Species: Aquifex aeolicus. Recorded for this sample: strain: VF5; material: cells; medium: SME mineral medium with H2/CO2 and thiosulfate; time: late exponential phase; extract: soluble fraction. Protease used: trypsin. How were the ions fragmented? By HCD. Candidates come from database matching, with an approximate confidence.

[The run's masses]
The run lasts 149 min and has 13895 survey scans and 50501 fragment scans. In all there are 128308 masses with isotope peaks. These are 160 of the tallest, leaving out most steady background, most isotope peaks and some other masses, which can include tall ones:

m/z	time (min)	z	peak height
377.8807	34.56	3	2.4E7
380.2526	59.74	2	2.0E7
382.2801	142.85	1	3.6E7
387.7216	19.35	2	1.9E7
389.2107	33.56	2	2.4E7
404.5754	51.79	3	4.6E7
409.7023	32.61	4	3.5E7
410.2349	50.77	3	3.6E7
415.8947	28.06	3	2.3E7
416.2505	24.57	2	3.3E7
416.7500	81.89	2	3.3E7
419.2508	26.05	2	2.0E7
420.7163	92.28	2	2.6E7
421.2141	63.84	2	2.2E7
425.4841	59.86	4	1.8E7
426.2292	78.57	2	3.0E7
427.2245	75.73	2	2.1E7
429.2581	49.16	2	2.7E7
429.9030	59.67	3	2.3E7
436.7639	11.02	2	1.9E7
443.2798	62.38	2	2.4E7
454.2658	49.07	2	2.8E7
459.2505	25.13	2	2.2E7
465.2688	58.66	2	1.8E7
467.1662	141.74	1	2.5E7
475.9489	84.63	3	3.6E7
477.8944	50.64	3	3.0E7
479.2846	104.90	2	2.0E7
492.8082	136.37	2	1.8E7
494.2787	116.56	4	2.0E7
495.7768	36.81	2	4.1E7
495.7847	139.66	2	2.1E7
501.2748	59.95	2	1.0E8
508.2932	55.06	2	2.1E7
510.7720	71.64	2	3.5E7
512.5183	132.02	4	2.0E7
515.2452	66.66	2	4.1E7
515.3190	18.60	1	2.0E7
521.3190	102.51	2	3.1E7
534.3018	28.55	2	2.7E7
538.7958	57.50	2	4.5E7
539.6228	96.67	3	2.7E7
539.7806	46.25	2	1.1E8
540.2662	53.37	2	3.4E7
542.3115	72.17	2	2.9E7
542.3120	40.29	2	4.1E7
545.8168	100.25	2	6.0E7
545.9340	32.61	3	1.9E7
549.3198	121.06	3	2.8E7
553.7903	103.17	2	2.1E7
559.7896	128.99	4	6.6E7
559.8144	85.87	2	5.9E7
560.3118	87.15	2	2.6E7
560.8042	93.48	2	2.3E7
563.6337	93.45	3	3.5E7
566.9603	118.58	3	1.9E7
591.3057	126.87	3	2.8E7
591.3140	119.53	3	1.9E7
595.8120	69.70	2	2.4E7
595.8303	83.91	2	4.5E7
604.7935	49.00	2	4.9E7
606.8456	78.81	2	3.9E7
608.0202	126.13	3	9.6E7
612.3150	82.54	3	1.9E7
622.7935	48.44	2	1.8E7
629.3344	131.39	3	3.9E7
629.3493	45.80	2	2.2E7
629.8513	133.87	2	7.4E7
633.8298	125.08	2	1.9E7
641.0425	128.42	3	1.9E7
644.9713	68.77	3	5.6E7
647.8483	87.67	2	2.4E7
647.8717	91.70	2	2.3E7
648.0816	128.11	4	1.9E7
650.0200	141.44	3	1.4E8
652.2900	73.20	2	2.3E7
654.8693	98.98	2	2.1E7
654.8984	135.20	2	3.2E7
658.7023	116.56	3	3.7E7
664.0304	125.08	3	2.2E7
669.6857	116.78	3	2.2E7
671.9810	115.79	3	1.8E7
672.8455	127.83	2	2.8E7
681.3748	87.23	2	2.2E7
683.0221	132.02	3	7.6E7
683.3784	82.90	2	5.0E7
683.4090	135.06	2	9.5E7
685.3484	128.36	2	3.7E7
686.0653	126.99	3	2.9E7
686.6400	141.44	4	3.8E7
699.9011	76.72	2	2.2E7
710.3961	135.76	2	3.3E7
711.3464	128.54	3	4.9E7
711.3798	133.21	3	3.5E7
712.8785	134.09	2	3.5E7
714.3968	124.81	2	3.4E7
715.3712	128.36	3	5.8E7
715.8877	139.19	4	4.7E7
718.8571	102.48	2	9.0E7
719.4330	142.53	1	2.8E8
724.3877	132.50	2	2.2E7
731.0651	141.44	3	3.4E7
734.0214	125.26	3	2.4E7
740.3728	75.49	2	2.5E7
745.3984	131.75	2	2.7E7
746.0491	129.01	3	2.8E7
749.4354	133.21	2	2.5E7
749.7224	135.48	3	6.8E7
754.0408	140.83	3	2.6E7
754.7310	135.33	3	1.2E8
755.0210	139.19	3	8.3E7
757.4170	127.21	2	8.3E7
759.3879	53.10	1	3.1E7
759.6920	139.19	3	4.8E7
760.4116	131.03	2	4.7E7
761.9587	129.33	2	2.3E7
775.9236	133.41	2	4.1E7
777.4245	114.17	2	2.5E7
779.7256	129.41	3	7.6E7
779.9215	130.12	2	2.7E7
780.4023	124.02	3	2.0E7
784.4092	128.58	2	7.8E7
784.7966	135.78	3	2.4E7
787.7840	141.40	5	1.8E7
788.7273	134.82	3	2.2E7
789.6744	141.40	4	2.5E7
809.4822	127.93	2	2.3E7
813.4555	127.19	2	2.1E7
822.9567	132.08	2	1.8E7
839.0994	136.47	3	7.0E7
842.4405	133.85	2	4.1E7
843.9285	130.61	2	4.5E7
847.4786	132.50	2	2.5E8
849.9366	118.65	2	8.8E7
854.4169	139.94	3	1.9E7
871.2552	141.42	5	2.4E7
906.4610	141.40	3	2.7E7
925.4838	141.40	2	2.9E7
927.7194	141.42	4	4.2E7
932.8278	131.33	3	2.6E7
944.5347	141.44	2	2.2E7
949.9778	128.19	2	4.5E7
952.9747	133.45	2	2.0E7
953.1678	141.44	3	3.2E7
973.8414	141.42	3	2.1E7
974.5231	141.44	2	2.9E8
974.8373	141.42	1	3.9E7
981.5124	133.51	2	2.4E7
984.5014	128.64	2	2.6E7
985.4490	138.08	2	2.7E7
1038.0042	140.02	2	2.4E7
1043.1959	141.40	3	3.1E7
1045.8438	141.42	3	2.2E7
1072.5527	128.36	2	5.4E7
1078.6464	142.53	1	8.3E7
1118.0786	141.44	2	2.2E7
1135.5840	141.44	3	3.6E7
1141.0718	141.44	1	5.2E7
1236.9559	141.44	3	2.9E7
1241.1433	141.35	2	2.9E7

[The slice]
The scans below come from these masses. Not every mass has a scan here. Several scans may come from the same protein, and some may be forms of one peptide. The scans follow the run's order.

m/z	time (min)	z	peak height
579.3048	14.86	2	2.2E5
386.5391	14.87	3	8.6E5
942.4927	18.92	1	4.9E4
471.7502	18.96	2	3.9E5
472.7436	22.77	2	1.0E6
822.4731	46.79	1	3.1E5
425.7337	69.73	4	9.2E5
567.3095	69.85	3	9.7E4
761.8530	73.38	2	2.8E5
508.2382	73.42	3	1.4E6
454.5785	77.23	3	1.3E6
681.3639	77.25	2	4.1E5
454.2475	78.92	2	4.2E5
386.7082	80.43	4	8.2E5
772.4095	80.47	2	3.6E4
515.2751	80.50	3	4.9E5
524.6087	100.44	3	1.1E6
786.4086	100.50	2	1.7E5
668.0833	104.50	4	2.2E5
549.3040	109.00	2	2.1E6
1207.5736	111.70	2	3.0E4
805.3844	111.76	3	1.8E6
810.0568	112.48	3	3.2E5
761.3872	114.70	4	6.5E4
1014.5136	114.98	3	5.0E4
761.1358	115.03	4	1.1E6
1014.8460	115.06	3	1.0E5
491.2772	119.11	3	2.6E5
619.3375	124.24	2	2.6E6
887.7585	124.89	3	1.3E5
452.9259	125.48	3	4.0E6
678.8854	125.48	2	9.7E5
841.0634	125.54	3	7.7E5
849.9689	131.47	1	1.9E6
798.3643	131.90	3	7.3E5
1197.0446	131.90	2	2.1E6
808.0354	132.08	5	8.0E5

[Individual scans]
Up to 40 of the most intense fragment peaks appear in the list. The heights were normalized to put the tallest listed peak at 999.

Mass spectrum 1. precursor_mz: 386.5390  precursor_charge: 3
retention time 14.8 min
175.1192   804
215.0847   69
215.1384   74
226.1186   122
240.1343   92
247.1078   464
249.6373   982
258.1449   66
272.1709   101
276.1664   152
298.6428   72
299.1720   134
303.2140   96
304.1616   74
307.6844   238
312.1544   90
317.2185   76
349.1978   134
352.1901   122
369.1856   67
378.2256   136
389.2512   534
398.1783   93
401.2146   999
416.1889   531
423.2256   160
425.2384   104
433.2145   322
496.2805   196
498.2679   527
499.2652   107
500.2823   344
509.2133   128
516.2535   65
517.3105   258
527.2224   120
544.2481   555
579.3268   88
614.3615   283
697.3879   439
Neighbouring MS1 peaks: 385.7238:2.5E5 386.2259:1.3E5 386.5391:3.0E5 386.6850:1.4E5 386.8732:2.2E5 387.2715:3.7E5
Identified fragments: 175.1192 (y1 +R), 276.1664 (y2 +T), 389.2512 (y3 +L), 517.3105 (y4 +Q), 614.3615 (y5 +P), 307.6844 (y5++), 416.1889 (b4), 544.2481 (b5 +Q), 500.2823 (y4-NH3), 299.1720 (y5-NH3++), 398.1783 (b4-H2O), 527.2224 (b5-NH3), 433.2145 (b8-NH3++), 516.2535 (a5), 215.1384 (int LT), 226.1186 (int QP)
Best candidate: GRSDQPQLTR
Confidence in the match: very strong
Protein: Threonine--tRNA ligase (thrS, O67583)

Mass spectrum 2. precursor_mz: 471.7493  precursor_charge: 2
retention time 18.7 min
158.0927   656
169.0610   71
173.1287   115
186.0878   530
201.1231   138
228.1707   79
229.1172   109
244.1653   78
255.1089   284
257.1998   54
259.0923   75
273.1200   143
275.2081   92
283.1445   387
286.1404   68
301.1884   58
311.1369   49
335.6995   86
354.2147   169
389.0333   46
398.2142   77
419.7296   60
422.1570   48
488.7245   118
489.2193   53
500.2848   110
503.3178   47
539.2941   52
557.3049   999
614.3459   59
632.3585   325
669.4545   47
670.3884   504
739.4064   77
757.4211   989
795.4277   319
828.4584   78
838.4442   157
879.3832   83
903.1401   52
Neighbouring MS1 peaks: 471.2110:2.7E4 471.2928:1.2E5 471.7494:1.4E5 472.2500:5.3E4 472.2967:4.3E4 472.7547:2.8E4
Identified fragments: 275.2081 (y2 +KK), 503.3178 (y4 +EV), 632.3585 (y5 +E), 795.4277 (y6 +Y), 398.2142 (y6++), 311.1369 (b2 +FY), 614.3459 (y5-H2O), 283.1445 (a2)
Best candidate: FYEEVKK
Confidence in the match: very strong
Protein: Threonine--tRNA ligase (thrS, O67583)

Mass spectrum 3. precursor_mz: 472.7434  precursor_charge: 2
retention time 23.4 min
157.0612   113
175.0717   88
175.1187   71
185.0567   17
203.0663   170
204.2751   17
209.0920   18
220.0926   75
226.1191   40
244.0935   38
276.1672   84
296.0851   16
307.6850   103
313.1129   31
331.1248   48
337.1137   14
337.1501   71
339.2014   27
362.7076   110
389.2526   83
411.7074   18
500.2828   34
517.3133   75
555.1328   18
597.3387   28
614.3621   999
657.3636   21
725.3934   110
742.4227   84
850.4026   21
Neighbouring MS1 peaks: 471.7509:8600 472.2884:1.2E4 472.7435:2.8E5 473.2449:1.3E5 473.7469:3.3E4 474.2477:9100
Relative to scan 1, the neutral mass is about 213.12 Da lighter. Recurring here: scan 1's y1, y2, y3, y4, y5 and y5++. Shifted by that mass: scan 1's b4 to 203.0663 (b2 here), b5 to 331.1248 (b3 here).
Identified fragments: 175.1187 (y1 +R), 276.1672 (y2 +T), 389.2526 (y3 +L), 517.3133 (y4 +Q), 614.3621 (y5 +P), 307.6850 (y5++), 742.4227 (y6 +Q), 203.0663 (b2 +SD), 331.1248 (b3 +Q), 500.2828 (y4-NH3), 597.3387 (y5-NH3), 725.3934 (y6-NH3), 362.7076 (y6-H2O++), 185.0567 (b2-H2O), 313.1129 (b3-H2O), 175.0717 (a2), 226.1191 (int QP), 244.0935 (int DQ), 339.2014 (int PQL)
Best candidate: SDQPQLTR
Confidence in the match: very strong
Protein: Threonine--tRNA ligase (thrS, O67583)

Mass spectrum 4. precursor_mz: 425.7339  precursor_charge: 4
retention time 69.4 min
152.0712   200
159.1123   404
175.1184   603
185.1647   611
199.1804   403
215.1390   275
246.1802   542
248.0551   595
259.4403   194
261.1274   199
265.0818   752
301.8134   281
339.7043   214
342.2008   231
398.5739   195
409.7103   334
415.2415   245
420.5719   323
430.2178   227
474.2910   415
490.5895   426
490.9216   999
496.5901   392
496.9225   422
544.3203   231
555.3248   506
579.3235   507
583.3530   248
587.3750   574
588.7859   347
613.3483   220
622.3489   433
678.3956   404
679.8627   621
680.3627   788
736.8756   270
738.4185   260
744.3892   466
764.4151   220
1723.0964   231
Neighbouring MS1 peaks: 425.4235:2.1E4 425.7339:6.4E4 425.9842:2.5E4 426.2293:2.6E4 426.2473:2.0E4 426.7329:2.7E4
Identified fragments: 175.1184 (y1 +R), 622.3489 (y9++), 415.2415 (y9+++), 679.8627 (y10++ +D), 744.3892 (y11++ +E), 496.5901 (y11+++), 342.2008 (b3 +VLE), 613.3483 (y9-H2O++), 185.1647 (a2), 496.9225 (y11+++ 13C), 680.3627 (y10++ 13C)
Best candidate: VLEDYLREEHLKR
Confidence in the match: strong
Protein: Threonine--tRNA ligase (thrS, O67583)

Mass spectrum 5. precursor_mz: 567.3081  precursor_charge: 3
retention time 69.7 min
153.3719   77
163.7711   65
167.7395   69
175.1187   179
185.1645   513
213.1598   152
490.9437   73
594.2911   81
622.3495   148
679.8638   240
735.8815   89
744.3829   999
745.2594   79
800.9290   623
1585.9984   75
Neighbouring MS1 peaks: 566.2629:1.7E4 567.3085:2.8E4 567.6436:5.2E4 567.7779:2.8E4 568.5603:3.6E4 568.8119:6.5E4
Same neutral mass as scan 4, at another charge and at about the same time. The peaks in common include that scan's y1, y9++, y10++ and y11++.
Identified fragments: 175.1187 (y1 +R), 622.3495 (y9++), 679.8638 (y10++ +D), 744.3829 (y11++ +E), 800.9290 (y12++ +L), 213.1598 (b2 +VL), 185.1645 (a2)
Best candidate: VLEDYLREEHLKR
Confidence in the match: strong
Protein: Threonine--tRNA ligase (thrS, O67583)

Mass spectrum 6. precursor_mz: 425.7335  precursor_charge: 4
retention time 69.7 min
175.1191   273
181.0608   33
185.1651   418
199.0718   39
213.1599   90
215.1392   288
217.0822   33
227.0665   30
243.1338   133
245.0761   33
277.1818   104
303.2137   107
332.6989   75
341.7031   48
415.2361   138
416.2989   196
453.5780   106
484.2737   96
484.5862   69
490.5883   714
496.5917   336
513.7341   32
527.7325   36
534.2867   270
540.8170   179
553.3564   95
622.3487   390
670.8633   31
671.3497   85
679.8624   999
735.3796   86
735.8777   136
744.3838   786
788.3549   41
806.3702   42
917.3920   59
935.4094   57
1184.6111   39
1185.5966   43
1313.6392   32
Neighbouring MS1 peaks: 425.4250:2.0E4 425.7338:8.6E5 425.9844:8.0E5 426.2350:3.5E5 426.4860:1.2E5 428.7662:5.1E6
Same precursor as scan 4 and at about the same time. The peaks in common include scan 4's y1, y9++, y9+++, y10++, y11++ and y11+++.
Identified fragments: 175.1191 (y1 +R), 303.2137 (y2 +K), 416.2989 (y3 +L), 553.3564 (y4 +H), 277.1818 (y4++), 341.7031 (y5++ +E), 484.2737 (y7++ +RE), 540.8170 (y8++ +L), 622.3487 (y9++ +Y), 415.2361 (y9+++), 679.8624 (y10++ +D), 453.5780 (y10+++), 744.3838 (y11++ +E), 496.5917 (y11+++), 534.2867 (y12+++ +L), 213.1599 (b2 +VL), 332.6989 (y5-H2O++), 670.8633 (y10-H2O++), 671.3497 (y10-NH3++), 735.3796 (y11-H2O++), 735.8777 (y11-NH3++), 185.1651 (a2), 215.1392 (int LE-CO), 217.0822 (int ED-CO), 227.0665 (int ED-H2O), 243.1338 (int LE), 245.0761 (int ED)
Best candidate: VLEDYLREEHLKR
Confidence in the match: very strong
Protein: Threonine--tRNA ligase (thrS, O67583)

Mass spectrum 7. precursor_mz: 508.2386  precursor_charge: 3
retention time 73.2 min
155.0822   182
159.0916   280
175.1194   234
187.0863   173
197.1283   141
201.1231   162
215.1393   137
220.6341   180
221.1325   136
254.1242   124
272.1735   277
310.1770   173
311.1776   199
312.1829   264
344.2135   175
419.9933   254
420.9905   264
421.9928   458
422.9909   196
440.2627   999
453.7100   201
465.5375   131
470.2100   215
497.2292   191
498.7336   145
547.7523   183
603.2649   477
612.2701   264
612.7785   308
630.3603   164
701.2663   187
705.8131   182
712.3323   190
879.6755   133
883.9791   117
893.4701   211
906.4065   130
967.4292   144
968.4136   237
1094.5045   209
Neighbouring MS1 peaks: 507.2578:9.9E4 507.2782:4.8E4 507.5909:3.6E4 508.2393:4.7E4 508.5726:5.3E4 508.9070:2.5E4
Identified fragments: 310.1770 (y2 +YK), 470.2100 (y3 +C(cam)), 712.3323 (y5 +LE), 906.4065 (y7 +GH), 453.7100 (y7++), 497.2292 (y8++ +S), 1094.5045 (y9 +T), 547.7523 (y9++), 612.2701 (y10++ +E), 603.2649 (y10-H2O++), 272.1735 (a2), 159.0916 (immonium W)
Best candidate: LWETSGHLEC(cam)YK
Confidence in the match: very strong
Protein: Threonine--tRNA ligase (thrS, O67583)

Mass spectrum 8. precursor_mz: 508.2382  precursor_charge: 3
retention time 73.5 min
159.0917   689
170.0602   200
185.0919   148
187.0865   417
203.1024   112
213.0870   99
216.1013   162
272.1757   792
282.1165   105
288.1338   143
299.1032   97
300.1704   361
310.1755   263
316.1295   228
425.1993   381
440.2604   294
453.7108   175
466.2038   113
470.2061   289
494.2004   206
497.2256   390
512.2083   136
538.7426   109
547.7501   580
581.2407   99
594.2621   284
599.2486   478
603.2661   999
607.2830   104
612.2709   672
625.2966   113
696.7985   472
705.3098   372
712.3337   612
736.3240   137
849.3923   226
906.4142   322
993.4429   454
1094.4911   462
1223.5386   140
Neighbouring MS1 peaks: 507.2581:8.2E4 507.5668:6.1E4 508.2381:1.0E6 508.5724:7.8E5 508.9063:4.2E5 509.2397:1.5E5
The same precursor as scan 7 and at about the same time. The peaks in common include scan 7's y3, y5, y7, y7++, y8++, y9, y9++ and y10++.
Identified fragments: 310.1755 (y2 +YK), 470.2061 (y3 +C(cam)), 599.2486 (y4 +E), 712.3337 (y5 +L), 849.3923 (y6 +H), 425.1993 (y6++), 906.4142 (y7 +G), 453.7108 (y7++), 993.4429 (y8 +S), 497.2256 (y8++), 1094.4911 (y9 +T), 547.7501 (y9++), 1223.5386 (y10 +E), 612.2709 (y10++), 705.3098 (y11++ +W), 300.1704 (b2 +LW), 581.2407 (y4-H2O), 538.7426 (y9-H2O++), 603.2661 (y10-H2O++), 696.7985 (y11-NH3++), 272.1757 (a2), 288.1338 (int WE-CO), 316.1295 (int WE), 159.0917 (immonium W)
Best candidate: LWETSGHLEC(cam)YK
Confidence in the match: very strong
Protein: Threonine--tRNA ligase (thrS, O67583)

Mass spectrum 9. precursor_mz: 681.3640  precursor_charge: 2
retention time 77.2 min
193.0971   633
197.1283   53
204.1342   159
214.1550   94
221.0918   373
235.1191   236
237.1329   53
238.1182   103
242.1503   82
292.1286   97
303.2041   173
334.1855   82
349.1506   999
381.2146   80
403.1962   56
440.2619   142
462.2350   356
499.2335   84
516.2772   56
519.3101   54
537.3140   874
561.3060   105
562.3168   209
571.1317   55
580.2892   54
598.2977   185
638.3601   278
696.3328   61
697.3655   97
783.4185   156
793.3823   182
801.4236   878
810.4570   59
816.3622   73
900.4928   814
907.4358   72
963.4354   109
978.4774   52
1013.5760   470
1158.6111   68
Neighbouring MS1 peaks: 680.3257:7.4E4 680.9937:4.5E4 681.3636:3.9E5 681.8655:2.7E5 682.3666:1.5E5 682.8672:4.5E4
Identified fragments: 204.1342 (y2 +GK), 303.2041 (y3 +V), 440.2619 (y4 +H), 537.3140 (y5 +P), 638.3601 (y6 +T), 801.4236 (y7 +Y), 900.4928 (y8 +V), 1013.5760 (y9 +L), 221.0918 (b2 +GY), 349.1506 (b3 +Q), 462.2350 (b4 +L), 561.3060 (b5 +V), 783.4185 (y7-H2O), 562.3168 (y10-H2O++), 193.0971 (a2), 214.1550 (int QL-CO), 235.1191 (int PH), 237.1329 (int HV), 242.1503 (int QL), 292.1286 (int YQ), 334.1855 (int PHV), 499.2335 (int YTPH)
Best candidate: GYQLVYTPHVGK
Confidence in the match: very strong
Protein: Threonine--tRNA ligase (thrS, O67583)

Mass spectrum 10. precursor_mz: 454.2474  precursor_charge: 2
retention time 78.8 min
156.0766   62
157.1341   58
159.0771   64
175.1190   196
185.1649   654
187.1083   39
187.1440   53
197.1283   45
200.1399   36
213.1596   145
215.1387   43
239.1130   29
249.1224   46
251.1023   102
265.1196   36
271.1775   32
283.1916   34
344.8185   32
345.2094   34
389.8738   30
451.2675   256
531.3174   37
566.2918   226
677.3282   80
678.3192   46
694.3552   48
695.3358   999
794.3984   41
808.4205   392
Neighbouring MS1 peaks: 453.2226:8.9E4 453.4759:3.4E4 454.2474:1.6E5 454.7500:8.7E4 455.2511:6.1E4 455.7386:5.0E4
Identified fragments: 175.1190 (y1 +R), 451.2675 (y3 +YL), 566.2918 (y4 +D), 695.3358 (y5 +E), 808.4205 (y6 +L), 213.1596 (b2 +VL), 271.1775 (y2-NH3), 677.3282 (y5-H2O), 185.1649 (a2)
Best candidate: VLEDYLR
Confidence in the match: very strong
Protein: Threonine--tRNA ligase (thrS, O67583)

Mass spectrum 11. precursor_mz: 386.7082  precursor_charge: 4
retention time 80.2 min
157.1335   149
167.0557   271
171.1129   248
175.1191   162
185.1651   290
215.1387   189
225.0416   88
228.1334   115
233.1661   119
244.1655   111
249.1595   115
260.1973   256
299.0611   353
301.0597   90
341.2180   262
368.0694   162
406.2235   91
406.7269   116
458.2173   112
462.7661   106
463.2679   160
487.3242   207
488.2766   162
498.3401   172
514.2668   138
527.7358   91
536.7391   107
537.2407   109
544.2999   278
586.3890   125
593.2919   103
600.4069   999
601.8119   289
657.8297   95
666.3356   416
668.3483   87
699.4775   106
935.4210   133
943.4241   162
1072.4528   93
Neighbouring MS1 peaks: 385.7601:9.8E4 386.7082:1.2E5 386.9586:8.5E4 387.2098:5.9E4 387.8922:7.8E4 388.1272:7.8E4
Relative to scan 5, the neutral mass is about 156.10 Da lighter. Shifted by that mass, divided by the ion's charge: scan 5's y9++ to 544.2999 (y8++ here), y10++ to 601.8119 (y9++ here), y11++ to 666.3356 (y10++ here).
Identified fragments: 260.1973 (y2 +LK), 406.2235 (y6++), 462.7661 (y7++ +L), 544.2999 (y8++ +Y), 601.8119 (y9++ +D), 666.3356 (y10++ +E), 593.2919 (y9-NH3++), 657.8297 (y10-NH3++), 185.1651 (a2)
Best candidate: VLEDYLREEHLK
Confidence in the match: very strong
Protein: Threonine--tRNA ligase (thrS, O67583)

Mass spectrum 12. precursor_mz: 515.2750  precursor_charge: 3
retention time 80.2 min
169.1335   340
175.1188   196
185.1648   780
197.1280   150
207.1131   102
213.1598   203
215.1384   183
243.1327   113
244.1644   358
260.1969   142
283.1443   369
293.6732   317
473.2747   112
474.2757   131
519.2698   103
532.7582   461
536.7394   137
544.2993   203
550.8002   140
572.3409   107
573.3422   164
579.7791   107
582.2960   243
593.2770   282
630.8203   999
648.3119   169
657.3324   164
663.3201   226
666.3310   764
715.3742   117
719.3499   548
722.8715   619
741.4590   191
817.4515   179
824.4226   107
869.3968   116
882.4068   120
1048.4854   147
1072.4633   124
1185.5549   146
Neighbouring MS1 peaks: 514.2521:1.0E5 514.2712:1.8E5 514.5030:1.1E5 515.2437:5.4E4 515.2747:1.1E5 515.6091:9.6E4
Same neutral mass as scan 11, at another charge and at about the same time. Recurring here: scan 11's y2, y8++ and y10++.
Identified fragments: 260.1969 (y2 +LK), 544.2993 (y8++), 666.3310 (y10++ +ED), 722.8715 (y11++ +L), 213.1598 (b2 +VL), 657.3324 (y10-H2O++), 715.3742 (b6-H2O), 185.1648 (a2)
Best candidate: VLEDYLREEHLK
Confidence in the match: strong
Protein: Threonine--tRNA ligase (thrS, O67583)

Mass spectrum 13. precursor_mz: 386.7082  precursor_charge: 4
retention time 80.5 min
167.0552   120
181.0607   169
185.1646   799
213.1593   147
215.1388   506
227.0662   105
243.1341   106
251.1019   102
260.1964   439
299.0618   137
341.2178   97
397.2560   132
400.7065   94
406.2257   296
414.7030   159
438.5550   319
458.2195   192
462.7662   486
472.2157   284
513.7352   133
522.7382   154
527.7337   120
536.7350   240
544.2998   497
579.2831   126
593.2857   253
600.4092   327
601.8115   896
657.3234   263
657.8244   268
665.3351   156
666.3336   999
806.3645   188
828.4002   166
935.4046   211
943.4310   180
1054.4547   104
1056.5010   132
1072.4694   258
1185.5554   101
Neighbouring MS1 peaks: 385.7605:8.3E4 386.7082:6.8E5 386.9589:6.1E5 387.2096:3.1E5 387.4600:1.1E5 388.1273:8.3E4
Same precursor as scan 11 and at about the same time. The peaks in common include that scan's y2, y6++, y7++, y8++, y9++ and y10++.
Identified fragments: 260.1964 (y2 +LK), 397.2560 (y3 +H), 406.2257 (y6++ +REE), 462.7662 (y7++ +L), 544.2998 (y8++ +Y), 601.8115 (y9++ +D), 666.3336 (y10++ +E), 213.1593 (b2 +VL), 657.3234 (y10-H2O++), 657.8244 (y10-NH3++), 185.1646 (a2), 215.1388 (int LE-CO), 243.1341 (int LE)
Best candidate: VLEDYLREEHLK
Confidence in the match: very strong
Protein: Threonine--tRNA ligase (thrS, O67583)

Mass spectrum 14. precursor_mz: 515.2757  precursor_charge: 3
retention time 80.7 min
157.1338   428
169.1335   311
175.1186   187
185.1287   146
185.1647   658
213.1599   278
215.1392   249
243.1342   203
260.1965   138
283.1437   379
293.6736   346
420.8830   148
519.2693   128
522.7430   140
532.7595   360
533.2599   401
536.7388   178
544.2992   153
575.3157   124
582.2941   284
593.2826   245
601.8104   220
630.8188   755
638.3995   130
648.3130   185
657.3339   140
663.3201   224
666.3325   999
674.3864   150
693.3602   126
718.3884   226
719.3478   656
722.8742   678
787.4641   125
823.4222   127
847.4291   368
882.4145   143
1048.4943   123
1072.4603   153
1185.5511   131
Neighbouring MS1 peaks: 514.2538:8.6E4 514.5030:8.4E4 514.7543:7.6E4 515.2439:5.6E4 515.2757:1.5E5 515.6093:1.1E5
The same neutral mass as scan 11, at another charge. Recurring here: scan 11's y2, y8++, y9++ and y10++.
Identified fragments: 260.1965 (y2 +LK), 544.2992 (y8++), 601.8104 (y9++ +D), 666.3325 (y10++ +E), 722.8742 (y11++ +L), 213.1599 (b2 +VL), 185.1647 (a2)
Best candidate: VLEDYLREEHLK
Confidence in the match: strong
Protein: Threonine--tRNA ligase (thrS, O67583)

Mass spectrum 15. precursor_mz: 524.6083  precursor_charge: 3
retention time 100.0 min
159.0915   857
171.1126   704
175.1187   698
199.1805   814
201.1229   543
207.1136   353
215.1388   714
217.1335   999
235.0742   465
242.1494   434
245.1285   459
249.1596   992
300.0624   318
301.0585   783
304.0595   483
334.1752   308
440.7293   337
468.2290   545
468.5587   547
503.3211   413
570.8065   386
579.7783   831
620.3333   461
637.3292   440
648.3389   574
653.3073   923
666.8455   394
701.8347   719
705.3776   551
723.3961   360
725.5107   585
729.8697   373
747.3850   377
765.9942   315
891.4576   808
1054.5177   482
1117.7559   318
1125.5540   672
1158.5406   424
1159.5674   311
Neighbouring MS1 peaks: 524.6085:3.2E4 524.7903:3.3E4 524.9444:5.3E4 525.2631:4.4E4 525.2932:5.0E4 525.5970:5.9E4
Identified fragments: 503.3211 (y4), 705.3776 (y6 +SD), 891.4576 (y7 +W), 1054.5177 (y8 +Y), 1125.5540 (y9 +A), 648.3389 (y11++ +GI), 729.8697 (y12++ +Y), 334.1752 (b3 +IYG), 249.1596 (a2), 242.1494 (int GIA), 159.0915 (immonium W)
Best candidate: IYGIAYWSDKEVK
Confidence in the match: very strong
Protein: Threonine--tRNA ligase (thrS, O67583)

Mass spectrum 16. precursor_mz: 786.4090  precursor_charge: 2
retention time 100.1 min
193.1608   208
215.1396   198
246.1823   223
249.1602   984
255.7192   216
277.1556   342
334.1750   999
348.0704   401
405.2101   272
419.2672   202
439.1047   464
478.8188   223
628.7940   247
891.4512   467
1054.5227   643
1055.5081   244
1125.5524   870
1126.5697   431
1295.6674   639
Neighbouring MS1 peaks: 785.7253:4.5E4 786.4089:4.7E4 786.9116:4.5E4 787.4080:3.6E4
Same neutral mass as scan 15, in a different charge state and at about the same time. The peaks in common include that scan's b3, y7, y8 and y9.
Identified fragments: 246.1823 (y2 +VK), 891.4512 (y7), 1054.5227 (y8 +Y), 1125.5524 (y9 +A), 1295.6674 (y11 +GI), 277.1556 (b2 +IY), 334.1750 (b3 +G), 249.1602 (a2)
Best candidate: IYGIAYWSDKEVK
Confidence in the match: very strong
Protein: Threonine--tRNA ligase (thrS, O67583)

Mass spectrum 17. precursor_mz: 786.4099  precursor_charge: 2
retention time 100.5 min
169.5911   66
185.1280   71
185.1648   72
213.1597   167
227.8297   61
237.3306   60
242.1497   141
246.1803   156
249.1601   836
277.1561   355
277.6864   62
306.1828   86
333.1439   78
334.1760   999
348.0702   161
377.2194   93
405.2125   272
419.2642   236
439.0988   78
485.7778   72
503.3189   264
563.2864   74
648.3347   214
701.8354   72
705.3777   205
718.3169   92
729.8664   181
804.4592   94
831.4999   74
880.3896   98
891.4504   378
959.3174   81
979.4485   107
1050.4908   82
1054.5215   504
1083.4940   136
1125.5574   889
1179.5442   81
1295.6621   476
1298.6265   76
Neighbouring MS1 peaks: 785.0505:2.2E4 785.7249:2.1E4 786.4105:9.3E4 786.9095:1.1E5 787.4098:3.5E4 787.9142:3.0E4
The same precursor as scan 16 and at about the same time. Recurring here: that scan's b2, b3, y2, y7, y8, y9 and y11.
Identified fragments: 246.1803 (y2 +VK), 503.3189 (y4 +KE), 705.3777 (y6 +SD), 891.4504 (y7 +W), 1054.5215 (y8 +Y), 1125.5574 (y9 +A), 563.2864 (y9++), 1295.6621 (y11 +GI), 648.3347 (y11++), 729.8664 (y12++ +Y), 277.1561 (b2 +IY), 334.1760 (b3 +G), 249.1601 (a2), 306.1828 (a3), 185.1280 (int IA), 242.1497 (int GIA), 405.2125 (int YGIA)
Best candidate: IYGIAYWSDKEVK
Confidence in the match: very strong
Protein: Threonine--tRNA ligase (thrS, O67583)

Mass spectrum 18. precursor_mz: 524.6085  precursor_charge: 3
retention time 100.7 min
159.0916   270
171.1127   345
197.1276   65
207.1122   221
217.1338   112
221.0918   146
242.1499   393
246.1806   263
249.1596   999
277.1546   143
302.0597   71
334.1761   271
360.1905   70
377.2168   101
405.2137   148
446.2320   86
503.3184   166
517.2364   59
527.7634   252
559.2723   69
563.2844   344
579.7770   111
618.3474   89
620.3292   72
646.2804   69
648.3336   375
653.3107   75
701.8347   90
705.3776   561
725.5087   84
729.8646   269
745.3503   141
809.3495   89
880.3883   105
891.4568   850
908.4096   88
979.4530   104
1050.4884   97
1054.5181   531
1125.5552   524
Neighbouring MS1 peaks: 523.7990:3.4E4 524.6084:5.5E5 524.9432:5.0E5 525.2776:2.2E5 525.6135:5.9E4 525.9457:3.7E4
The same neutral mass as scan 16, at another charge. The peaks in common include that scan's b2, b3, y2, y7, y8 and y9.
Identified fragments: 246.1806 (y2 +VK), 503.3184 (y4 +KE), 618.3474 (y5 +D), 705.3776 (y6 +S), 891.4568 (y7 +W), 446.2320 (y7++), 1054.5181 (y8 +Y), 527.7634 (y8++), 1125.5552 (y9 +A), 563.2844 (y9++), 648.3336 (y11++ +GI), 729.8646 (y12++ +Y), 277.1546 (b2 +IY), 334.1761 (b3 +G), 249.1596 (a2), 171.1127 (int GI), 221.0918 (int YG), 242.1499 (int GIA), 405.2137 (int YGIA), 517.2364 (int WSDK), 159.0916 (immonium W)
Best candidate: IYGIAYWSDKEVK
Confidence in the match: very strong
Protein: Threonine--tRNA ligase (thrS, O67583)

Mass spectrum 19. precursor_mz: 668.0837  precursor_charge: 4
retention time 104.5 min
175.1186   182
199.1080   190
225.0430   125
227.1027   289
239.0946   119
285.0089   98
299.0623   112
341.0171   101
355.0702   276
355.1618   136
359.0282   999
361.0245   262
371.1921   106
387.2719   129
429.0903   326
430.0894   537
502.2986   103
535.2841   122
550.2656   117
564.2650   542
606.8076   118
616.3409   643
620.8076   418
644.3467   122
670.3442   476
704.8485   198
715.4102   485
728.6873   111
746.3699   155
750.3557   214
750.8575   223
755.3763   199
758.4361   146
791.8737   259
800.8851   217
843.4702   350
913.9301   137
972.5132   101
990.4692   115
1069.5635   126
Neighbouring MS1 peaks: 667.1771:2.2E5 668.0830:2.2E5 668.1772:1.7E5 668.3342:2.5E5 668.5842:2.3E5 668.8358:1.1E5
Identified fragments: 175.1186 (y1 +R), 387.2719 (y3 +VI), 502.2986 (y4 +D), 616.3409 (y5 +N), 715.4102 (y6 +V), 843.4702 (y7 +Q), 972.5132 (y8 +E), 1069.5635 (y9 +P), 535.2841 (y9++), 990.4692 (b9), 564.2650 (b10++ +H), 620.8076 (b11++ +I), 670.3442 (b12++ +V), 750.3557 (b13++ +C(cam)), 800.8851 (b14++ +T), 913.9301 (b16++ +PE), 791.8737 (b14-H2O++), 199.1080 (int TP), 227.1027 (int PE), 355.1618 (int PEQ), 750.8575 (b13++ 13C)
Best candidate: VRGFTQDDAHIVC(cam)TPEQVNDVIR
Confidence in the match: very strong
Protein: Threonine--tRNA ligase (thrS, O67583)

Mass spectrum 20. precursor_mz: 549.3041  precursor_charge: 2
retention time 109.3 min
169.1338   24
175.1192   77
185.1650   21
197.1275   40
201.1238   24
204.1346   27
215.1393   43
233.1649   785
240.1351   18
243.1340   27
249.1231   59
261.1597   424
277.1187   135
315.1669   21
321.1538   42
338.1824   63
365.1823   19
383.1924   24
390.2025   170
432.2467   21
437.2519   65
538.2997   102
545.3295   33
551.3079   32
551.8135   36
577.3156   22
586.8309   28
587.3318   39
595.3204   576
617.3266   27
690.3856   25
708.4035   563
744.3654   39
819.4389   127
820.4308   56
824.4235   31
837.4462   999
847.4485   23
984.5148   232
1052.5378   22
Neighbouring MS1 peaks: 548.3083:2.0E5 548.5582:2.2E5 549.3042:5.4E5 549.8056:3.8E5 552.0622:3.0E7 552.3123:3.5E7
Identified fragments: 175.1192 (y1 +R), 338.1824 (y2 +Y), 437.2519 (y3 +V), 538.2997 (y4 +T), 595.3204 (y5 +G), 708.4035 (y6 +L), 837.4462 (y7 +E), 984.5148 (y8 +F), 261.1597 (b2 +LF), 390.2025 (b3 +E), 321.1538 (y2-NH3), 819.4389 (y7-H2O), 233.1649 (a2), 201.1238 (int TV), 215.1393 (int EL-CO), 243.1340 (int EL), 249.1231 (int FE-CO), 277.1187 (int FE)
Best candidate: LFELGTVYR
Confidence in the match: very strong
Protein: Threonine--tRNA ligase (thrS, O67583)

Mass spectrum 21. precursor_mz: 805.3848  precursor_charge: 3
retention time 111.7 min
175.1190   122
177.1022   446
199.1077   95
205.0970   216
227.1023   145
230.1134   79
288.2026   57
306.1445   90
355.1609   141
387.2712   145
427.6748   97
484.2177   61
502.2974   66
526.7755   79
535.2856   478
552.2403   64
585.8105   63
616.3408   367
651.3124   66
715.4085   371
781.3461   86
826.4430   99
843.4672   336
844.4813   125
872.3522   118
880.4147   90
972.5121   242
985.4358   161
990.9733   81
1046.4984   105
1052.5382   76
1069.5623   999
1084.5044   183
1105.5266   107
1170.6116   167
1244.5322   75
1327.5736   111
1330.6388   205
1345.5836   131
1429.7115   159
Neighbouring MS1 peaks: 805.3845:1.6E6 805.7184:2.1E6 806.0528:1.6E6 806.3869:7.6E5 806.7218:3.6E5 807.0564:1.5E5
Relative to scan 19, this peptide measures about 255.17 Da lighter. The peaks in common include scan 19's y3, y4, y5, y6, y7, y8, y9 and y9++.
Identified fragments: 175.1190 (y1 +R), 288.2026 (y2 +I), 387.2712 (y3 +V), 502.2974 (y4 +D), 616.3408 (y5 +N), 715.4085 (y6 +V), 843.4672 (y7 +Q), 972.5121 (y8 +E), 1069.5623 (y9 +P), 535.2856 (y9++), 1170.6116 (y10 +T), 585.8105 (y10++), 1330.6388 (y11 +C(cam)), 1429.7115 (y12 +V), 990.9733 (y17++), 1105.5266 (y19++ +TQ), 205.0970 (b2 +GF), 306.1445 (b3 +T), 872.3522 (b8), 985.4358 (b9 +I), 1084.5044 (b10 +V), 1244.5322 (b11 +C(cam)), 1345.5836 (b12 +T), 826.4430 (y7-NH3), 1052.5382 (y9-NH3), 526.7755 (y9-NH3++), 1046.4984 (y18-NH3++), 427.6748 (b8-H2O++), 484.2177 (b9-H2O++), 1327.5736 (b12-H2O), 177.1022 (a2), 199.1077 (int TP), 227.1023 (int PE), 230.1134 (int TQ), 355.1609 (int PEQ)
Best candidate: GFTQDDAHIVC(cam)TPEQVNDVIR
Confidence in the match: very strong
Protein: Threonine--tRNA ligase (thrS, O67583)

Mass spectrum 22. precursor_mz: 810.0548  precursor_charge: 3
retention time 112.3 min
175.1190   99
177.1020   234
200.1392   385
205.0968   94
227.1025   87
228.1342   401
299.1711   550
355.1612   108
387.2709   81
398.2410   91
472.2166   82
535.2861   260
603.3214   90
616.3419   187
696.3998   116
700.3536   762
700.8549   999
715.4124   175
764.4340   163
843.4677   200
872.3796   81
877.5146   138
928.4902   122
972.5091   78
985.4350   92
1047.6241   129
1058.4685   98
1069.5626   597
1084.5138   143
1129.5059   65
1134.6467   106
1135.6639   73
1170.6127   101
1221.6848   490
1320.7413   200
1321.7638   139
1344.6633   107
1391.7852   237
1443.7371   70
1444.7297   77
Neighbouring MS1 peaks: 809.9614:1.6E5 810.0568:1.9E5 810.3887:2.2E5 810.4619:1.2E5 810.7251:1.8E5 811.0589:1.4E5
Compared with scan 21, this peptide measures about 14.01 Da heavier. Shared peaks include scan 21's y3, y5, y6, y7, y8, y9, y9++ and y10. Shifted by that mass: scan 21's y11 to 1344.6633, y12 to 1443.7371.
Identified fragments: 175.1190 (y1 +R), 387.2709 (y3 +VI), 616.3419 (y5 +ND), 715.4124 (y6 +V), 843.4677 (y7 +Q), 972.5091 (y8 +E), 1069.5626 (y9 +P), 535.2861 (y9++), 1170.6127 (y10 +T), 1344.6633 (y11 +C(pam)), 1443.7371 (y12 +V), 205.0968 (b2 +GF), 985.4350 (b9), 1084.5138 (b10 +V), 177.1020 (a2), 355.1612 (int PEQ), 1444.7297 (y12 13C)
Best candidate: GFTQDDAHIVC(pam)TPEQVNDVIR
Confidence in the match: strong
Protein: Threonine--tRNA ligase (thrS, O67583)

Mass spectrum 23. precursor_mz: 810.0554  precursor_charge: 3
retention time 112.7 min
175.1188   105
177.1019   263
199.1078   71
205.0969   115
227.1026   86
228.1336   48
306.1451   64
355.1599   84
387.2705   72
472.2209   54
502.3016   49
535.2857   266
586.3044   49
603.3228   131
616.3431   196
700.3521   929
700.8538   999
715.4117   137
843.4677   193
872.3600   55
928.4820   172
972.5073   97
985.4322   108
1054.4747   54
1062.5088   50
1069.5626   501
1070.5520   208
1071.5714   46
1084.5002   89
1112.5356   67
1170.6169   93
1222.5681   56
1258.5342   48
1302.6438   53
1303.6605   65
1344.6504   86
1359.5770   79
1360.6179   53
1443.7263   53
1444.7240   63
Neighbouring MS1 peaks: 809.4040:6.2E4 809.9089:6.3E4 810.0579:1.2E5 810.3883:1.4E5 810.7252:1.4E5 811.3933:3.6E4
Same precursor as scan 22 and at about the same time. Shared peaks include scan 22's y6, y7, y8, y9, y9++, y10, y11 and y12.
Identified fragments: 175.1188 (y1 +R), 387.2705 (y3 +VI), 502.3016 (y4 +D), 616.3431 (y5 +N), 715.4117 (y6 +V), 843.4677 (y7 +Q), 972.5073 (y8 +E), 1069.5626 (y9 +P), 535.2857 (y9++), 1170.6169 (y10 +T), 1344.6504 (y11 +C(pam)), 1443.7263 (y12 +V), 1112.5356 (y19++), 205.0969 (b2 +GF), 306.1451 (b3 +T), 872.3600 (b8), 985.4322 (b9 +I), 1084.5002 (b10 +V), 1258.5342 (b11 +C(pam)), 1359.5770 (b12 +T), 177.1019 (a2), 199.1078 (int TP), 227.1026 (int PE), 228.1336 (int QV), 355.1599 (int PEQ), 472.2209 (int VC(pam)TP), 1444.7240 (y12 13C)
Best candidate: GFTQDDAHIVC(pam)TPEQVNDVIR
Confidence in the match: strong
Protein: Threonine--tRNA ligase (thrS, O67583)

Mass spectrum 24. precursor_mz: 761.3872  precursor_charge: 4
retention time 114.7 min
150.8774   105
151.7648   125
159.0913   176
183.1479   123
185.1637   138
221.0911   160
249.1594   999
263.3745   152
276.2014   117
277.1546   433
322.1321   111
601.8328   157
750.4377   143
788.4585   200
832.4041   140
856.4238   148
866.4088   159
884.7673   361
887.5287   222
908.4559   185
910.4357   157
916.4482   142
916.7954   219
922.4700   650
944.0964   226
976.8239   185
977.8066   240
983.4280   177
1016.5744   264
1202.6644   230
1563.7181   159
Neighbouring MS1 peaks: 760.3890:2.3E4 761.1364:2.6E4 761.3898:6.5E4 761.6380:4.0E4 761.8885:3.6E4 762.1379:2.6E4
Identified fragments: 788.4585 (y7), 887.5287 (y8 +V), 1016.5744 (y9 +E), 1202.6644 (y10 +W), 601.8328 (y10++), 916.4482 (y16++), 884.7673 (y23+++), 922.4700 (y24+++ +L), 976.8239 (y25+++ +Y), 277.1546 (b2 +IY), 856.4238 (b15++), 249.1594 (a2), 159.0913 (immonium W)
Best candidate: IYLSTRPEYSIGSDEQWEVSQNALKK selected as M+1
Confidence in the match: strong
Protein: Threonine--tRNA ligase (thrS, O67583)

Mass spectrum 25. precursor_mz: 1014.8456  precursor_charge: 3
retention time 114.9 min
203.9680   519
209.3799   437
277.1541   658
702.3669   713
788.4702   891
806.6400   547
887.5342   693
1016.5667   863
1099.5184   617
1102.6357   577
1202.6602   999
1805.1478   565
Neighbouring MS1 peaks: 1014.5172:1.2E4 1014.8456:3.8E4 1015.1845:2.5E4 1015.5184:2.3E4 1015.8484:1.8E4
Identified fragments: 788.4702 (y7), 887.5342 (y8 +V), 1016.5667 (y9 +E), 1202.6602 (y10 +W), 277.1541 (b2 +IY)
Best candidate: IYLSTRPEYSIGSDEQWEVSQNALKK selected as M+1
Confidence in the match: weak
Protein: Threonine--tRNA ligase (thrS, O67583), if the peptide is right

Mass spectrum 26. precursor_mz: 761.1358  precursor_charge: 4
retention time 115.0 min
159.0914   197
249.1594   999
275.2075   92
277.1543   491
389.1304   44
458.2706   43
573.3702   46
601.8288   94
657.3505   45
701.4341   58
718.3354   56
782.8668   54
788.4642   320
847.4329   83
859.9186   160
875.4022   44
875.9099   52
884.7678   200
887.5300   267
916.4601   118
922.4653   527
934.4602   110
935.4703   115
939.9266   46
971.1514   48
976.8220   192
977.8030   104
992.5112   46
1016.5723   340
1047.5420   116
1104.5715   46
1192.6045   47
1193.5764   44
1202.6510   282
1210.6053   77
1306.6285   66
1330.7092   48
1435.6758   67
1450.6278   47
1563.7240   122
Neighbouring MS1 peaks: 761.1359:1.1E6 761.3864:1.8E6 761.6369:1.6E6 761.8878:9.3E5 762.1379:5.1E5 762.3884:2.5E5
Identified fragments: 275.2075 (y2 +KK), 573.3702 (y5 +NAL), 701.4341 (y6 +Q), 788.4642 (y7 +S), 887.5300 (y8 +V), 1016.5723 (y9 +E), 1202.6510 (y10 +W), 601.8288 (y10++), 1330.7092 (y11 +Q), 859.9186 (y15++), 916.4601 (y16++ +I), 884.7678 (y23+++), 922.4653 (y24+++ +L), 976.8220 (y25+++ +Y), 277.1543 (b2 +IY), 1210.6053 (b10), 657.3505 (y11-NH3++), 1192.6045 (b10-H2O), 1193.5764 (b10-NH3), 249.1594 (a2), 389.1304 (int GSDE), 458.2706 (int LSTR), 159.0914 (immonium W)
Best candidate: IYLSTRPEYSIGSDEQWEVSQNALKK
Confidence in the match: very strong
Protein: Threonine--tRNA ligase (thrS, O67583)

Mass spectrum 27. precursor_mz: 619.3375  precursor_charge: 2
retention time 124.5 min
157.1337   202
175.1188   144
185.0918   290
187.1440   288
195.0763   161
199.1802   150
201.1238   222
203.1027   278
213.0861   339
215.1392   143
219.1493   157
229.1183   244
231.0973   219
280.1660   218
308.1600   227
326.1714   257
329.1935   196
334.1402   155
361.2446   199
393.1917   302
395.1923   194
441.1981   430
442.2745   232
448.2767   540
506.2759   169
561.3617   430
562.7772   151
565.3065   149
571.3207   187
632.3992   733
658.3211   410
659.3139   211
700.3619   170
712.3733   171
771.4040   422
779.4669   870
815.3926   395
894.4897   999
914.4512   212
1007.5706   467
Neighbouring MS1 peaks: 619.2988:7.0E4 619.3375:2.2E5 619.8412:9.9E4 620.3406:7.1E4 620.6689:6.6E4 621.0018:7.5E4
Identified fragments: 361.2446 (y3 +TLK), 448.2767 (y4 +S), 561.3617 (y5 +L), 632.3992 (y6 +A), 779.4669 (y7 +F), 894.4897 (y8 +D), 1007.5706 (y9 +L), 231.0973 (b2 +ET), 213.0861 (b2-H2O), 326.1714 (b3-H2O), 441.1981 (b4-H2O), 203.1027 (a2), 187.1440 (int TL-CO), 201.1238 (int LS), 215.1392 (int TL), 229.1183 (int LD), 334.1402 (int DFA)
Best candidate: ETLDFALSTLK
Confidence in the match: very strong
Protein: Threonine--tRNA ligase (thrS, O67583)

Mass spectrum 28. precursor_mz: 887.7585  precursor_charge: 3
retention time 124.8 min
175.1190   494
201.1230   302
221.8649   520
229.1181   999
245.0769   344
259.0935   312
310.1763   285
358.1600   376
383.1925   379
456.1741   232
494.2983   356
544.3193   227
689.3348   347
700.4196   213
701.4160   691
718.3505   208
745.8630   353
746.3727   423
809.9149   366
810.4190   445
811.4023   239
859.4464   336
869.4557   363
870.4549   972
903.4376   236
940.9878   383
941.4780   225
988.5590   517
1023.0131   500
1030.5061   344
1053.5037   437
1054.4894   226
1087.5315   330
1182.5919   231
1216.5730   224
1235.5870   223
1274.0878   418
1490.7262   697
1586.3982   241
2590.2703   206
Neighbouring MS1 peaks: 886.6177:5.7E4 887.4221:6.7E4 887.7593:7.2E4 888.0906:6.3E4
Identified fragments: 310.1763 (y2 +YK), 494.2983 (y4 +AI), 988.5590 (y8), 1490.7262 (y12), 745.8630 (y12++), 809.9149 (y13++ +K), 859.4464 (y14++ +V), 940.9878 (y15++ +Y), 229.1181 (b2 +ID), 358.1600 (b3 +E), 201.1230 (a2), 456.1741 (int EYY), 810.4190 (y13++ 13C)
Best candidate: IDEEEYYVKPMNC(cam)PFHIAIYK selected as M+2
Confidence in the match: strong
Protein: Threonine--tRNA ligase (thrS, O67583)

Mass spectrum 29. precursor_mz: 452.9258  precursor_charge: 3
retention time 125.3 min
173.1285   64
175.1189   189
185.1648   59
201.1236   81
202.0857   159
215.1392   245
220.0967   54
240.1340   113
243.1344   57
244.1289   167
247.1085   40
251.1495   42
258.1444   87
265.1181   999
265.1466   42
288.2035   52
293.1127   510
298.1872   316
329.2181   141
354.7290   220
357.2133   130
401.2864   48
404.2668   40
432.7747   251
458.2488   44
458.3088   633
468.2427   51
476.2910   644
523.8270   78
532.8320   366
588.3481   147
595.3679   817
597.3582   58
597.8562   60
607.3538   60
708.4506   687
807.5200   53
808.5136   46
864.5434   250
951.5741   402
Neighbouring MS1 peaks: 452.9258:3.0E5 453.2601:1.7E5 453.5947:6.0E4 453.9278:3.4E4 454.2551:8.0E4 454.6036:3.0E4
Identified fragments: 175.1189 (y1 +R), 288.2035 (y2 +L), 401.2864 (y3 +L), 458.3088 (y4 +G), 595.3679 (y5 +H), 298.1872 (y5++), 708.4506 (y6 +L), 354.7290 (y6++), 807.5200 (y7 +V), 404.2668 (y7++), 864.5434 (y8 +G), 432.7747 (y8++), 951.5741 (y9 +S), 476.2910 (y9++), 532.8320 (y10++ +L), 597.3582 (y11++ +E), 293.1127 (b2 +YE), 523.8270 (y10-H2O++), 588.3481 (y11-H2O++), 265.1181 (a2), 173.1285 (int LS-CO), 201.1236 (int LS), 215.1392 (int EL-CO), 240.1340 (int LSG-H2O), 243.1344 (int EL), 244.1289 (int SGV), 251.1495 (int LH), 258.1444 (int LSG), 357.2133 (int LSGV), 597.8562 (y11++ 13C)
Best candidate: YELSGVLHGLLR
Confidence in the match: very strong
Protein: Threonine--tRNA ligase (thrS, O67583)

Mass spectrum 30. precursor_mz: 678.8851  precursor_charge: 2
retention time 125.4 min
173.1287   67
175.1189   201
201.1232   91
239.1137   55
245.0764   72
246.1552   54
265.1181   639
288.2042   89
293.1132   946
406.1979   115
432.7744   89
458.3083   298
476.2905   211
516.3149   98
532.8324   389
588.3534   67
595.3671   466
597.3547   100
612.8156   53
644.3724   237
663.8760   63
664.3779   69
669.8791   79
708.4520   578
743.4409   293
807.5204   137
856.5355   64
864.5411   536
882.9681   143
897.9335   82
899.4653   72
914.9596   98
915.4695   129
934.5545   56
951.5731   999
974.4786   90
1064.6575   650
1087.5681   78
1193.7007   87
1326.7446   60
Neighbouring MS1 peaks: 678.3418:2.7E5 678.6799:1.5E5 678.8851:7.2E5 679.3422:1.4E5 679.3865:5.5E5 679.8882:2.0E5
Same neutral mass as scan 29, at another charge and at about the same time. The peaks in common include scan 29's y6, y7, y8, y8++, y9, y9++, y10++ and y11++.
Identified fragments: 175.1189 (y1 +R), 288.2042 (y2 +L), 458.3083 (y4 +GL), 595.3671 (y5 +H), 708.4520 (y6 +L), 807.5204 (y7 +V), 864.5411 (y8 +G), 432.7744 (y8++), 951.5731 (y9 +S), 476.2905 (y9++), 1064.6575 (y10 +L), 532.8324 (y10++), 1193.7007 (y11 +E), 597.3547 (y11++), 293.1132 (b2 +YE), 406.1979 (b3 +L), 899.4653 (b8), 934.5545 (y9-NH3), 588.3534 (y11-H2O++), 265.1181 (a2), 669.8791 (parent-H2O++), 173.1287 (int LS-CO), 201.1232 (int LS)
Best candidate: YELSGVLHGLLR
Confidence in the match: very strong
Protein: Threonine--tRNA ligase (thrS, O67583)

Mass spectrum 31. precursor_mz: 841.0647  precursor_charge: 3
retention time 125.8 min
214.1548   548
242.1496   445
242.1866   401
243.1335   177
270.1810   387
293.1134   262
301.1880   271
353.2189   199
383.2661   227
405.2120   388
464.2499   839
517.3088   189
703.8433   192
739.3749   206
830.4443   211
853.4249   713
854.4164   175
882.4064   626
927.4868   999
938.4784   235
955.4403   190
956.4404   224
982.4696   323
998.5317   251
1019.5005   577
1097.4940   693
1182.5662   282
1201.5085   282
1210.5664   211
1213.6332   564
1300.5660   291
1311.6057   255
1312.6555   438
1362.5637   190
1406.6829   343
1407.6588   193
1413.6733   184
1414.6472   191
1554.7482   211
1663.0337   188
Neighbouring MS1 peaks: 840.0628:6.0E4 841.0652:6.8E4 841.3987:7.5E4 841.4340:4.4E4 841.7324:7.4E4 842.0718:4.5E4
Identified fragments: 301.1880 (y3 +GPK), 464.2499 (y4 +Y), 739.3749 (y7 +GAF), 853.4249 (y9 +GG), 982.4696 (y10 +E), 1097.4940 (y11 +D), 1210.5664 (y12 +I), 1019.5005 (b9), 1182.5662 (b10 +Y), 1311.6057 (b11 +E), 1406.6829 (b12-H2O), 1407.6588 (b12-NH3), 703.8433 (b12-H2O++)
Best candidate: KAIEDLGYEYEIDEGGGAFYGPK
Confidence in the match: strong
Protein: Threonine--tRNA ligase (thrS, O67583)

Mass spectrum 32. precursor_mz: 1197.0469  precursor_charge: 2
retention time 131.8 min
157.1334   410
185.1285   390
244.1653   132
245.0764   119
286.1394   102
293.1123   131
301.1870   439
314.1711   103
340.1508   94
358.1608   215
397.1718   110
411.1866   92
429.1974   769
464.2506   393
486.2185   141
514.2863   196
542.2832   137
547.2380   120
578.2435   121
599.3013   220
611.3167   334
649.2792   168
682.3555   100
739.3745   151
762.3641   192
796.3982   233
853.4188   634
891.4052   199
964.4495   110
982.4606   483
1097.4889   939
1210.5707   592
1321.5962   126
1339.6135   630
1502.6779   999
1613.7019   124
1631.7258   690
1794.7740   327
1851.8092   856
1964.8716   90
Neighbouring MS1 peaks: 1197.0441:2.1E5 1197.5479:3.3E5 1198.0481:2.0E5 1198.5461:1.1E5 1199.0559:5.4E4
Relative to scan 31, this peptide measures about 128.09 Da lighter. Recurring here: scan 31's y3, y4, y7, y9, y10, y11 and y12. Shifted by that mass: scan 31's b9 to 891.4052 (b8 here).
Identified fragments: 244.1653 (y2 +PK), 301.1870 (y3 +G), 464.2506 (y4 +Y), 611.3167 (y5 +F), 682.3555 (y6 +A), 739.3745 (y7 +G), 796.3982 (y8 +G), 853.4188 (y9 +G), 982.4606 (y10 +E), 1097.4889 (y11 +D), 1210.5707 (y12 +I), 1339.6135 (y13 +E), 1502.6779 (y14 +Y), 1631.7258 (y15 +E), 1794.7740 (y16 +Y), 1851.8092 (y17 +G), 1964.8716 (y18 +L), 185.1285 (b2 +AI), 314.1711 (b3 +E), 429.1974 (b4 +D), 542.2832 (b5 +L), 599.3013 (b6 +G), 762.3641 (b7 +Y), 891.4052 (b8 +E), 964.4495 (y10-H2O), 1321.5962 (y13-H2O), 1613.7019 (y15-H2O), 411.1866 (b4-H2O), 157.1334 (a2), 514.2863 (a5), 245.0764 (int ED), 286.1394 (int DLG), 293.1123 (int YE), 340.1508 (int IED-H2O), 358.1608 (int IED)
Best candidate: AIEDLGYEYEIDEGGGAFYGPK
Confidence in the match: very strong
Protein: Threonine--tRNA ligase (thrS, O67583)

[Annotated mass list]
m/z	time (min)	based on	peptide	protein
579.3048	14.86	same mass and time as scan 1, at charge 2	GRSDQPQLTR	thrS
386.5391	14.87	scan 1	GRSDQPQLTR	thrS
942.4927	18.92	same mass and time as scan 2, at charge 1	FYEEVKK	thrS
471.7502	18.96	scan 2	FYEEVKK	thrS
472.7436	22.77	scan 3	SDQPQLTR	thrS
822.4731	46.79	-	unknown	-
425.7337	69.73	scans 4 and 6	VLEDYLREEHLKR	thrS
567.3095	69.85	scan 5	VLEDYLREEHLKR	thrS
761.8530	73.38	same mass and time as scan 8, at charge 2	LWETSGHLEC(cam)YK	thrS
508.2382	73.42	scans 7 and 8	LWETSGHLEC(cam)YK	thrS
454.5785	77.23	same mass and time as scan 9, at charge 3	GYQLVYTPHVGK	thrS
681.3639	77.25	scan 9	GYQLVYTPHVGK	thrS
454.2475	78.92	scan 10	VLEDYLR	thrS
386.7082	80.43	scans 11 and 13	VLEDYLREEHLK	thrS
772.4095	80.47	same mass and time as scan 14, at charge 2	VLEDYLREEHLK	thrS
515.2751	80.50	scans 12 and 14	VLEDYLREEHLK	thrS
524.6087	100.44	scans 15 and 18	IYGIAYWSDKEVK	thrS
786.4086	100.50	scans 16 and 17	IYGIAYWSDKEVK	thrS
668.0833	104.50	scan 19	VRGFTQDDAHIVC(cam)TPEQVNDVIR	thrS
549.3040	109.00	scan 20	LFELGTVYR	thrS
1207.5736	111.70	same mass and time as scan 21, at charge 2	GFTQDDAHIVC(cam)TPEQVNDVIR	thrS
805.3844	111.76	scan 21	GFTQDDAHIVC(cam)TPEQVNDVIR	thrS
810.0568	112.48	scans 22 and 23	GFTQDDAHIVC(pam)TPEQVNDVIR	thrS
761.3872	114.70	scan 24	IYLSTRPEYSIGSDEQWEVSQNALKK selected as M+1	thrS
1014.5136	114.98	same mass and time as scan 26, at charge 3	IYLSTRPEYSIGSDEQWEVSQNALKK	thrS
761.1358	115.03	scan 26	IYLSTRPEYSIGSDEQWEVSQNALKK	thrS
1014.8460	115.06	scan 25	IYLSTRPEYSIGSDEQWEVSQNALKK selected as M+1 (uncertain)	thrS, if the peptide is right
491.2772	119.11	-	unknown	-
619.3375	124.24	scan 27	ETLDFALSTLK	thrS
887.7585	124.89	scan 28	IDEEEYYVKPMNC(cam)PFHIAIYK selected as M+2	thrS
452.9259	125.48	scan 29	YELSGVLHGLLR	thrS
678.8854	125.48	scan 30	YELSGVLHGLLR	thrS
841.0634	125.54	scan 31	KAIEDLGYEYEIDEGGGAFYGPK	thrS
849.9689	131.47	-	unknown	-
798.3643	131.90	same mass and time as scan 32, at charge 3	AIEDLGYEYEIDEGGGAFYGPK	thrS
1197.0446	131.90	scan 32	AIEDLGYEYEIDEGGGAFYGPK	thrS
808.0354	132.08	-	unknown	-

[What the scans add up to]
- Scans 1, 2, 3, 4, 5, 6, 7, 8, 9, 10, 11, 12, 13, 14, 15, 16, 17, 18, 19, 20, 21, 22, 23, 24, 26, 27, 28, 29, 30, 31 and 32: 18 peptides of Threonine--tRNA ligase (thrS, O67583). These scans cover residues 208-230, 235-241, 277-301, 304-315, 324-344, 357-411 and 420-467 of its 638 residues. Scan 25 may belong here too.